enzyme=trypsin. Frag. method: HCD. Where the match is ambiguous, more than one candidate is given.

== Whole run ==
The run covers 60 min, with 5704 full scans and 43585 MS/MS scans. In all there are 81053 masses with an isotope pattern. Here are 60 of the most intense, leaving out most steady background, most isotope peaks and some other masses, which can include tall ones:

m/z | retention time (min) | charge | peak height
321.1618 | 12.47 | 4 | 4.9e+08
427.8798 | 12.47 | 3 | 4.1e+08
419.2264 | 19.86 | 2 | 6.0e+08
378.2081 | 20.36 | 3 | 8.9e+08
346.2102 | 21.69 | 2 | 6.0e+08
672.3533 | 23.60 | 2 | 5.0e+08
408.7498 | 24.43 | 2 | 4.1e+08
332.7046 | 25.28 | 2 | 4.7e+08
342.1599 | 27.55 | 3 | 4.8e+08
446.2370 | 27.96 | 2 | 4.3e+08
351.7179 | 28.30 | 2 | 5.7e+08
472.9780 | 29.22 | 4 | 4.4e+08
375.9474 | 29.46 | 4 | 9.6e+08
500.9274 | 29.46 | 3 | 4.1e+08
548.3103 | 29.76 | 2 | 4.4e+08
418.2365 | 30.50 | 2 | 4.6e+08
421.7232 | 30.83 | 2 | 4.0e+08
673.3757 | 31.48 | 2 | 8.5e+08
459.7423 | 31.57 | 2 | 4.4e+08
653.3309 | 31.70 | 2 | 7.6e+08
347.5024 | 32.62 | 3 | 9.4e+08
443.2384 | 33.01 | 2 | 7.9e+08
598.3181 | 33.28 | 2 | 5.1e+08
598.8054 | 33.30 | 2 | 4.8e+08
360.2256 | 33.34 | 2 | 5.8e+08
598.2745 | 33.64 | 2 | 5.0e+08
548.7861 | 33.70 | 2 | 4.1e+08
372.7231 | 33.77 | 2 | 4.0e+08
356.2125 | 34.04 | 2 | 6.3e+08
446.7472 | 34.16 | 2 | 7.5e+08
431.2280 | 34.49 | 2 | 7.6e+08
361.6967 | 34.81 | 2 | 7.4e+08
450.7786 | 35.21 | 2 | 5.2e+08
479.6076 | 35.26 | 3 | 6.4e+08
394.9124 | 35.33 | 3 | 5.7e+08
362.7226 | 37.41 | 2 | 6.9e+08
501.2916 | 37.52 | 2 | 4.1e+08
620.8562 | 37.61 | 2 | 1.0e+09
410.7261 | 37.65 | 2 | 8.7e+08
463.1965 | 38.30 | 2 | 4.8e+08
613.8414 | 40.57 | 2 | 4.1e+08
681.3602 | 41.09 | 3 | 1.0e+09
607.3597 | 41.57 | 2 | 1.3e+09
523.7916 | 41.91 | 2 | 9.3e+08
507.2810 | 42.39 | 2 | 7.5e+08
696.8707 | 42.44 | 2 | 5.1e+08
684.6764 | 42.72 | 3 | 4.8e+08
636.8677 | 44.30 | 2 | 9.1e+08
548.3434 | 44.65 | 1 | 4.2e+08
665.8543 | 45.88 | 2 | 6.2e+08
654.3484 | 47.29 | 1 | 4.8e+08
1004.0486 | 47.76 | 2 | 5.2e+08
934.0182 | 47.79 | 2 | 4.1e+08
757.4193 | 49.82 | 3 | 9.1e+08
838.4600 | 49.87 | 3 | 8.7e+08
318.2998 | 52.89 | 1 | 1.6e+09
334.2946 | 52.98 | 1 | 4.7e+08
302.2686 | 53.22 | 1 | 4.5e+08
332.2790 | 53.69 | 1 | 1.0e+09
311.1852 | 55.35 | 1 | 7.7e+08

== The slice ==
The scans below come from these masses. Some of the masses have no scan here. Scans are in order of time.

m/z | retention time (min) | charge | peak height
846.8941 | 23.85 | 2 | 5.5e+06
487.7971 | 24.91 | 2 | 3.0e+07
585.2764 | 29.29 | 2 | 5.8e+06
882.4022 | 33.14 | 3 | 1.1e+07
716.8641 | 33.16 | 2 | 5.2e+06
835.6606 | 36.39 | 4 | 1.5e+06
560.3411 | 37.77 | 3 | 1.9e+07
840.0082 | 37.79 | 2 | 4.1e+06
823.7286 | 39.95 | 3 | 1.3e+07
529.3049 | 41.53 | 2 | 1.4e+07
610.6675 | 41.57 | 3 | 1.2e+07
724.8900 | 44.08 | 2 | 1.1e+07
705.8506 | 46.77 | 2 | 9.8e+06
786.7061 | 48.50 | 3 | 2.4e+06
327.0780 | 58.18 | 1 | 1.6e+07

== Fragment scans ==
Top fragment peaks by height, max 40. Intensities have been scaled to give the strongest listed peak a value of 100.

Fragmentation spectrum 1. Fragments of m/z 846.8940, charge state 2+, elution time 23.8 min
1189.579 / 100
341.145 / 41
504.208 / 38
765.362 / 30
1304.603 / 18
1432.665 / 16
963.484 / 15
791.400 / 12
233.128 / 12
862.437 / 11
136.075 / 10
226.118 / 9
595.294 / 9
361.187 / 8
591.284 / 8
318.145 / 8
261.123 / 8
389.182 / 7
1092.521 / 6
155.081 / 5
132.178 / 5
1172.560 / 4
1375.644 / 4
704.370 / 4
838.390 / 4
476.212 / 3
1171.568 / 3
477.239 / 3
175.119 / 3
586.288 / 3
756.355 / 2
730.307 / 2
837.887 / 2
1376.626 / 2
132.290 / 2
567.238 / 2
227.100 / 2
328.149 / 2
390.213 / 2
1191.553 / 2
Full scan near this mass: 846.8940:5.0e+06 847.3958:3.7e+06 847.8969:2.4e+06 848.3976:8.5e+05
Best hit: YPGADPETASINSGASR, probability 0.99
Peak labels: 136.075 = imm. Y, 155.081 = PG internal, 175.119 = y(1), 226.118 = PGA internal, 227.100 = PE internal, 233.128 = a(2), 261.123 = b(2), 318.145 = b(3), 328.149 = PET internal, 341.145 = PGAD internal, 361.187 = a(4), 389.182 = b(4), 390.213 = y(4), 476.212 = a(5), 477.239 = y(5), 504.208 = b(5), 567.238 = PGADPE internal, 586.288 = y(12)-H2O^2+, 591.284 = y(6), 595.294 = y(12)^2+, 704.370 = y(7), 730.307 = b(7), 756.355 = y(16)-H2O^2+, 765.362 = y(16)^2+, 791.400 = y(8), 837.887 = precursor-H2O^2+, 838.390 = precursor-H2O^2+ isotope, 862.437 = y(9), 963.484 = y(10), 1092.521 = y(11), 1171.568 = y(12)-H2O, 1172.560 = y(12)-NH3, 1189.579 = y(12), 1304.603 = y(13), 1375.644 = y(14), 1432.665 = y(15)

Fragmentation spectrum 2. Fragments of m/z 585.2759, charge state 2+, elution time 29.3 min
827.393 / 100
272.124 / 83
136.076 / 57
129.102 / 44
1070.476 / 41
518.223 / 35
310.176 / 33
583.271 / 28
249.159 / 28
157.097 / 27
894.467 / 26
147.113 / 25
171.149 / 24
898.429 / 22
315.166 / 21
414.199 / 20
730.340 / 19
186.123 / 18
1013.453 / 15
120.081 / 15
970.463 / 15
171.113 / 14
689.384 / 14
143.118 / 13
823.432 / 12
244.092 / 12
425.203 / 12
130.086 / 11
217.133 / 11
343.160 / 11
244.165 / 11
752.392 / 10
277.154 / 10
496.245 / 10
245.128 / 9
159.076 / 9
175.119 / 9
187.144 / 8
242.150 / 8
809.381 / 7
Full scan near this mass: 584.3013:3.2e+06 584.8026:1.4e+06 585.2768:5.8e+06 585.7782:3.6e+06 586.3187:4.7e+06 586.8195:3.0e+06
Best hit: VGDAPFSADYK, probability 0.99
Peak labels: 120.081 = imm. F, 129.102 = a(2), 130.086 = y(1)-NH3, 136.076 = imm. Y, 147.113 = y(1), 157.097 = b(2), 159.076 = SA internal, 217.133 = PF-CO internal, 244.092 = GDA internal, 245.128 = PF internal, 272.124 = b(3), 310.176 = y(2), 315.166 = a(4), 343.160 = b(4), 414.199 = y(7)^2+, 425.203 = y(3), 496.245 = y(4), 518.223 = PFSAD internal, 583.271 = y(5), 730.340 = y(6), 809.381 = y(7)-H2O, 827.393 = y(7), 898.429 = y(8), 1013.453 = y(9), 1070.476 = y(10)

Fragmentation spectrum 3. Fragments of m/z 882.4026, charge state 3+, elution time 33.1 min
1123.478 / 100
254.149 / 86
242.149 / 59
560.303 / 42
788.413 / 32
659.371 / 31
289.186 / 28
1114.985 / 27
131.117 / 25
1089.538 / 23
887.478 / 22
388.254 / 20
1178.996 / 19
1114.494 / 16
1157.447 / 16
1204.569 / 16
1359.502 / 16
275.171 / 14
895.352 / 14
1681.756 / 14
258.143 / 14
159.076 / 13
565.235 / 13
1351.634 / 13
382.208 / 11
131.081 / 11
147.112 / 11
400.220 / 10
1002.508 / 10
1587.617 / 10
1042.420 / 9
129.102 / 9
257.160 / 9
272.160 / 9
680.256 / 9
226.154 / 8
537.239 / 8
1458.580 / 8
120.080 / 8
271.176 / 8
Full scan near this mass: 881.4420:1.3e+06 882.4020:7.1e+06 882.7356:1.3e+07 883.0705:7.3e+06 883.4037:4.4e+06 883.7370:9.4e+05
Best hit: GTLQPDNTHSNEFDSDVEVGDLQK, probability 0.99
Peak labels: 120.080 = imm. F, 129.102 = y(1)-H2O, 131.081 = a(2), 147.112 = y(1), 159.076 = b(2), 242.149 = LQ internal, 254.149 = b(3)-H2O, 257.160 = y(2)-H2O, 258.143 = y(2)-NH3, 272.160 = b(3), 275.171 = y(2), 382.208 = b(4)-H2O, 388.254 = y(3), 400.220 = b(4), 560.303 = y(5), 565.235 = PDNTH internal, 659.371 = y(6), 788.413 = y(7), 887.478 = y(8), 1002.508 = y(9), 1089.538 = y(10), 1114.494 = y(20)-H2O^2+, 1114.985 = y(20)-NH3^2+, 1204.569 = y(11), 1351.634 = y(12), 1681.756 = y(15)

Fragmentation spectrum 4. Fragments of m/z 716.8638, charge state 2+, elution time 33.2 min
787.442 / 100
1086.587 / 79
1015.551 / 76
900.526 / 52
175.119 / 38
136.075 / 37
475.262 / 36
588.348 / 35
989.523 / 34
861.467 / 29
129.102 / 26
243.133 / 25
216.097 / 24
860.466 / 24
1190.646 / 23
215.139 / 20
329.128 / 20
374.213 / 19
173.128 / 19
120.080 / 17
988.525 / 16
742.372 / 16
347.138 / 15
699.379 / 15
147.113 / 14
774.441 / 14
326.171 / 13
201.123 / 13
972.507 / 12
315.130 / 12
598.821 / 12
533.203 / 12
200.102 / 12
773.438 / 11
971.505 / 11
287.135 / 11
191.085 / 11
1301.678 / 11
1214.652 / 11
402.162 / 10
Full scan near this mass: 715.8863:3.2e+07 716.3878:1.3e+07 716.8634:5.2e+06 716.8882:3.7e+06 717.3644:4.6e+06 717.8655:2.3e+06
Best hit: MSQADLAQLTAQR, probability 0.99
Peak labels: 175.119 = y(1), 191.085 = a(2), 200.102 = QA internal, 215.139 = LT internal, 216.097 = SQ internal, 287.135 = SQA internal, 315.130 = QAD internal, 329.128 = b(3)-H2O, 347.138 = b(3), 374.213 = y(3), 402.162 = SQAD internal, 475.262 = y(4), 533.203 = b(5), 588.348 = y(5), 598.821 = y(11)-H2O^2+, 699.379 = y(6)-NH3, 787.442 = y(7), 900.526 = y(8), 1015.551 = y(9), 1086.587 = y(10), 1214.652 = y(11), 1301.678 = y(12)

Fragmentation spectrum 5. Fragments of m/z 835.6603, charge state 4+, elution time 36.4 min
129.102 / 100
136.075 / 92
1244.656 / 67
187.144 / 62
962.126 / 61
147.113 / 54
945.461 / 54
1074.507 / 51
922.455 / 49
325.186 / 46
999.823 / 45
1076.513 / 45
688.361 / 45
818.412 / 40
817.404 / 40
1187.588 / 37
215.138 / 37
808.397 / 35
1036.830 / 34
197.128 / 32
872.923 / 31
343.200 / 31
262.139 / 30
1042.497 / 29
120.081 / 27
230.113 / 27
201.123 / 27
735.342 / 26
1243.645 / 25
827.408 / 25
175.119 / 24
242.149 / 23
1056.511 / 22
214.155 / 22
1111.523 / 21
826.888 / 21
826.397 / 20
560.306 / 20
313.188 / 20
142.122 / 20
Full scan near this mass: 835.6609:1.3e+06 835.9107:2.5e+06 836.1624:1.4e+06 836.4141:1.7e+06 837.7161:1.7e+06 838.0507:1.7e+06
Best hit: LTQLGEEGYKDYVVENGEKIEGAEGAANIDK, probability 0.90
Peak labels: 129.102 = y(1)-H2O, 136.075 = imm. Y, 147.113 = y(1), 187.144 = a(2), 197.128 = b(2)-H2O, 214.155 = QL-CO internal, 215.138 = b(2), 230.113 = TQ internal, 242.149 = QL internal, 262.139 = y(2), 325.186 = b(3)-H2O, 343.200 = b(3), 560.306 = y(5), 688.361 = y(7), 808.397 = y(16)^2+, 817.404 = y(8), 818.412 = y(8) isotope, 872.923 = y(17)^2+, 922.455 = y(18)^2+, 945.461 = y(10), 962.126 = y(27)^3+, 999.823 = y(28)^3+, 1042.497 = y(29)^3+, 1074.507 = y(11), 1187.588 = y(12)

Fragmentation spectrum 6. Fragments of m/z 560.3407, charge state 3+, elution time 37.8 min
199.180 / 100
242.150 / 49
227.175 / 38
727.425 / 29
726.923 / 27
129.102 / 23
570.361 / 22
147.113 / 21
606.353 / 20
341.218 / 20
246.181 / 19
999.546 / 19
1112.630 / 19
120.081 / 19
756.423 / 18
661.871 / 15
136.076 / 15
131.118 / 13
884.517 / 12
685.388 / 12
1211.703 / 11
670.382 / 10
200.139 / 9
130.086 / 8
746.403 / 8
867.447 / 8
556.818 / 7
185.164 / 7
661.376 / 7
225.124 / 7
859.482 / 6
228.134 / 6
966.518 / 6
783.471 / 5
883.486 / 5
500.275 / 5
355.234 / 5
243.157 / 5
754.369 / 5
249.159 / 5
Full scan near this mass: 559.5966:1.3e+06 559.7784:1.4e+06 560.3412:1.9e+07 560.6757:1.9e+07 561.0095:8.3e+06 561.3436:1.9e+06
Best hit: LILQVIDKADGPAVVK, probability 0.99
Peak labels: 129.102 = y(1)-H2O, 130.086 = y(1)-NH3, 147.113 = y(1), 199.180 = a(2), 200.139 = KA internal, 227.175 = b(2), 228.134 = QV internal, 242.150 = LQ internal, 246.181 = y(2), 341.218 = LQV internal, 355.234 = ILQ internal, 500.275 = y(10)^2+, 556.818 = y(11)^2+, 570.361 = y(6), 606.353 = y(12)^2+, 661.376 = y(13)-H2O^2+, 661.871 = y(13)-NH3^2+, 670.382 = y(13)^2+, 685.388 = y(7), 726.923 = y(14)^2+, 727.425 = y(14)^2+ isotope, 756.423 = y(8), 783.471 = y(15)^2+, 884.517 = y(9), 999.546 = y(10), 1112.630 = y(11), 1211.703 = y(12)

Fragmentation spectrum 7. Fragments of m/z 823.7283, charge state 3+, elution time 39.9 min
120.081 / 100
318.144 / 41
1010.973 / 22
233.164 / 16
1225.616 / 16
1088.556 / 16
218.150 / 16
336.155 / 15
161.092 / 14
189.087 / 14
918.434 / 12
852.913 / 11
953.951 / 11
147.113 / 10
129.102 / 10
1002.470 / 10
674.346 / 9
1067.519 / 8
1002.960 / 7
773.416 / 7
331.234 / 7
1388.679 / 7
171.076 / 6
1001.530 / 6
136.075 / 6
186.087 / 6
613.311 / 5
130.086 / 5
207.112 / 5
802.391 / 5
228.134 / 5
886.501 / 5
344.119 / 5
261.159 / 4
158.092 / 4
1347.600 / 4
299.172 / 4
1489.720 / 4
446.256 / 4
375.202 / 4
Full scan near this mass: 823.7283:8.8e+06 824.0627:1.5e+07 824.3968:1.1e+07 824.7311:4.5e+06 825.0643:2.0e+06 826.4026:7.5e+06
Best hit: TSFINAMTNTYHSDIVNNDIAK, probability 0.99
Peak labels: 120.081 = imm. F, 129.102 = y(1)-H2O, 130.086 = y(1)-NH3, 136.075 = imm. Y, 147.113 = y(1), 158.092 = NA-CO internal, 161.092 = a(2), 171.076 = b(2)-H2O, 186.087 = NA internal, 189.087 = b(2), 218.150 = y(2), 228.134 = IN internal, 233.164 = FI-CO internal, 261.159 = FI internal, 299.172 = INA internal, 318.144 = b(3)-H2O, 331.234 = y(3), 336.155 = b(3), 344.119 = NND internal, 375.202 = FIN internal, 446.256 = y(4), 613.311 = y(11)^2+, 674.346 = y(6), 773.416 = y(7), 802.391 = y(14)^2+, 852.913 = y(15)^2+, 886.501 = y(8), 918.434 = y(16)^2+, 953.951 = y(17)^2+, 1001.530 = y(9), 1010.973 = y(18)^2+, 1067.519 = y(19)^2+, 1088.556 = y(10), 1225.616 = y(11), 1388.679 = y(12), 1489.720 = y(13)

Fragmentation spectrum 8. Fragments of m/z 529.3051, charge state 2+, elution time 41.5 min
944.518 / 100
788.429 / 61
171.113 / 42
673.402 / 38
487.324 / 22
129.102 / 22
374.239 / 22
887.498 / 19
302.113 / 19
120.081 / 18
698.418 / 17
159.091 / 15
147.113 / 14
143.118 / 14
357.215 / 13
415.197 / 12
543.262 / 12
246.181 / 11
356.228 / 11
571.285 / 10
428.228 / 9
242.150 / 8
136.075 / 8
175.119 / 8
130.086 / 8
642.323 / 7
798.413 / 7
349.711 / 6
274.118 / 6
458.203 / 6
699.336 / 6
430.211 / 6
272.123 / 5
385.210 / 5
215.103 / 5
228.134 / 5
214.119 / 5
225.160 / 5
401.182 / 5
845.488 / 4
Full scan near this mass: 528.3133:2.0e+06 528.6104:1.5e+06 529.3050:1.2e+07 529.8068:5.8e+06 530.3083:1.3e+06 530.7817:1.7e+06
Best hit: LGVDWNLLK, probability 0.90 / LGVDWLNLK, probability 0.10
The peaks leave doubt about the order of one residue pair.
Peak labels, assuming the first: 129.102 = y(1)-H2O, 130.086 = y(1)-NH3, 143.118 = a(2), 147.113 = y(1), 159.091 = imm. W, 171.113 = b(2), 215.103 = VD internal, 228.134 = NL internal, 272.123 = GVD internal, 274.118 = DW-CO internal, 302.113 = DW internal, 357.215 = a(4), 385.210 = b(4), 401.182 = VDW internal, 458.203 = GVDW internal, 487.324 = y(4), 571.285 = b(5), 673.402 = y(5), 788.429 = y(6), 798.413 = b(7), 887.498 = y(7), 944.518 = y(8)

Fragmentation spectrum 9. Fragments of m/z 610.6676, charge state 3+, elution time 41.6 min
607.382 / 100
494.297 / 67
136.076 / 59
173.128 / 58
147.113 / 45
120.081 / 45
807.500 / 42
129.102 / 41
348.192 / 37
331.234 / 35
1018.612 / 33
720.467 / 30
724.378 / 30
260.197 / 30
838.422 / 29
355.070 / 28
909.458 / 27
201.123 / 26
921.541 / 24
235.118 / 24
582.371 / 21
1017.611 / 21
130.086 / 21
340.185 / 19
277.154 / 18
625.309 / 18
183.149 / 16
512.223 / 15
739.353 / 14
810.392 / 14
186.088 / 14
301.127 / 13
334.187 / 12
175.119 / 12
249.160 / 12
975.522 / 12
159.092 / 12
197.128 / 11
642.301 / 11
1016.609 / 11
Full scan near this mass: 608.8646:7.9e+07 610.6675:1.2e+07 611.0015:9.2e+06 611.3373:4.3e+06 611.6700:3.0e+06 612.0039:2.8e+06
Best hit: VPHYNLNANSIIYALK, probability 0.99
Peak labels: 129.102 = y(1)-H2O, 130.086 = y(1)-NH3, 136.076 = imm. Y, 147.113 = y(1), 173.128 = SI-CO internal, 186.088 = NA internal, 197.128 = b(2), 201.123 = SI internal, 235.118 = PH internal, 249.160 = IY-CO internal, 260.197 = y(2), 277.154 = IY internal, 301.127 = HY internal, 331.234 = y(3), 334.187 = b(3), 348.192 = IYA internal, 494.297 = y(4), 512.223 = PHYN internal, 607.382 = y(5), 625.309 = PHYNL internal, 720.467 = y(6), 724.378 = b(6), 739.353 = PHYNLN internal, 807.500 = y(7), 838.422 = b(7), 909.458 = b(8), 921.541 = y(8)

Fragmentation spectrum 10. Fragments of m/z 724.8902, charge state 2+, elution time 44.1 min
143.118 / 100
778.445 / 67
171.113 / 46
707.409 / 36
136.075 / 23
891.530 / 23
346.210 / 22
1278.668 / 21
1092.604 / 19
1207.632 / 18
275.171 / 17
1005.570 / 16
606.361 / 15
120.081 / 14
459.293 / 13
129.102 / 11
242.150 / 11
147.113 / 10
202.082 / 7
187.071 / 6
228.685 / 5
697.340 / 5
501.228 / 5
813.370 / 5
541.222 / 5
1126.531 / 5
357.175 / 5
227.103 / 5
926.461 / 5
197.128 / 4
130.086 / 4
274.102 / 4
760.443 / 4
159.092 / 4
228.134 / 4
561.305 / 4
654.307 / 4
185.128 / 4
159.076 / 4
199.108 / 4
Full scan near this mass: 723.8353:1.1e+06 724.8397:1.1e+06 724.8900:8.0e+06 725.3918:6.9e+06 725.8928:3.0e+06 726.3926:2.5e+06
Best hit: GIADSNLATFLAGAK, probability 0.99
Peak labels: 120.081 = imm. F, 129.102 = y(1)-H2O, 130.086 = y(1)-NH3, 143.118 = a(2), 147.113 = y(1), 159.076 = AD-CO internal, 171.113 = b(2), 185.128 = IA internal, 187.071 = AD internal, 202.082 = SN internal, 228.134 = NL internal, 242.150 = b(3), 274.102 = ADS internal, 275.171 = y(3), 346.210 = y(4), 357.175 = b(4), 459.293 = y(5), 541.222 = b(6)-NH3, 606.361 = y(6), 654.307 = b(7)-NH3, 707.409 = y(7), 778.445 = y(8), 891.530 = y(9), 1005.570 = y(10), 1092.604 = y(11), 1207.632 = y(12), 1278.668 = y(13)

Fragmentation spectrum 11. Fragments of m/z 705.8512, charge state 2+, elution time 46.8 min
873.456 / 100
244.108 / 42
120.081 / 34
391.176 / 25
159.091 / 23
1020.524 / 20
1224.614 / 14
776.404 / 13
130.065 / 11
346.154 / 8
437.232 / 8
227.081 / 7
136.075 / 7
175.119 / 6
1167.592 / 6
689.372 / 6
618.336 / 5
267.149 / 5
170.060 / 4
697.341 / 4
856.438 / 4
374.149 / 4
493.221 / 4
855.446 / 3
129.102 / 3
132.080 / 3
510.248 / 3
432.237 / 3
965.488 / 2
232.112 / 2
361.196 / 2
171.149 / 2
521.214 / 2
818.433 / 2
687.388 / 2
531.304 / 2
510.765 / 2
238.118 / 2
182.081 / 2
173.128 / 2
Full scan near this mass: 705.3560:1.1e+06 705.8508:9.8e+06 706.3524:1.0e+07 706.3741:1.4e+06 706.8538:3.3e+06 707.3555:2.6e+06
Best hit: WGFFPSASLGWR, probability 0.50 / WGFFPSASIGWR, probability 0.50
These differ only by I and L, which have the same mass.
Peak labels, assuming the first: 120.081 = imm. F, 159.091 = imm. W, 175.119 = y(1), 244.108 = b(2), 361.196 = y(2), 391.176 = b(3), 437.232 = y(8)^2+, 510.765 = y(9)^2+, 531.304 = y(4), 618.336 = y(5), 689.372 = y(6), 697.341 = precursor-NH3^2+, 776.404 = y(7), 855.446 = y(8)-H2O, 856.438 = y(8)-NH3, 873.456 = y(8), 1020.524 = y(9), 1167.592 = y(10), 1224.614 = y(11)

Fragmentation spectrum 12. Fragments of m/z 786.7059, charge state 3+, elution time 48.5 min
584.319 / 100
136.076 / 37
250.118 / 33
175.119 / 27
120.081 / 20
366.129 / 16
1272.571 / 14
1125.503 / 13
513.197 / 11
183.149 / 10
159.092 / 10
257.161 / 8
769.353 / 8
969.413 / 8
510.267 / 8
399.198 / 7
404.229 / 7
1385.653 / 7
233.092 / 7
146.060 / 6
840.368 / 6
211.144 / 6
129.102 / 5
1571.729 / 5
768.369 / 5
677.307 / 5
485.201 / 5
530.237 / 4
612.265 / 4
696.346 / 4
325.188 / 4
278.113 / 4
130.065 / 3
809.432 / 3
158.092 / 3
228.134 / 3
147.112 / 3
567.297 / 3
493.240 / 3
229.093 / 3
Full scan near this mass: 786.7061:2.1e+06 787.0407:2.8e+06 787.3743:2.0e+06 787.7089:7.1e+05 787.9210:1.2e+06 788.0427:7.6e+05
Best hit: NYPINNAWLFGVEYFMHDK, probability 0.99
Peak labels: 120.081 = imm. F, 129.102 = y(1)-H2O, 136.076 = imm. Y, 147.112 = y(1), 159.092 = imm. W, 183.149 = PI-CO internal, 211.144 = PI internal, 228.134 = IN internal, 229.093 = NN internal, 250.118 = a(2), 278.113 = b(2), 325.188 = PIN internal, 399.198 = y(3), 510.267 = PINNA internal, 530.237 = y(4), 677.307 = y(5), 696.346 = PINNAW internal, 840.368 = y(6), 969.413 = y(7), 1125.503 = y(9), 1272.571 = y(10), 1385.653 = y(11), 1571.729 = y(12)

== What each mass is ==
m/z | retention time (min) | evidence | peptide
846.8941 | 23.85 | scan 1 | YPGADPETASINSGASR
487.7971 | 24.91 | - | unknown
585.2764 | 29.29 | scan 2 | VGDAPFSADYK
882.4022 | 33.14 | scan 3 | GTLQPDNTHSNEFDSDVEVGDLQK
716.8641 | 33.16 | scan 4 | MSQADLAQLTAQR
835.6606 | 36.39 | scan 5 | LTQLGEEGYKDYVVENGEKIEGAEGAANIDK
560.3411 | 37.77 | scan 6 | LILQVIDKADGPAVVK
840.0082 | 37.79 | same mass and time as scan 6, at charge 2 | LILQVIDKADGPAVVK
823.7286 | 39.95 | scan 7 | TSFINAMTNTYHSDIVNNDIAK
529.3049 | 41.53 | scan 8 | LGVDWNLLK
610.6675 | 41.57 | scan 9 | VPHYNLNANSIIYALK
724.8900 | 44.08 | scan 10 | GIADSNLATFLAGAK
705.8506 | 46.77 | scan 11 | WGFFPSASLGWR (I or L uncertain)
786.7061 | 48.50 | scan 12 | NYPINNAWLFGVEYFMHDK
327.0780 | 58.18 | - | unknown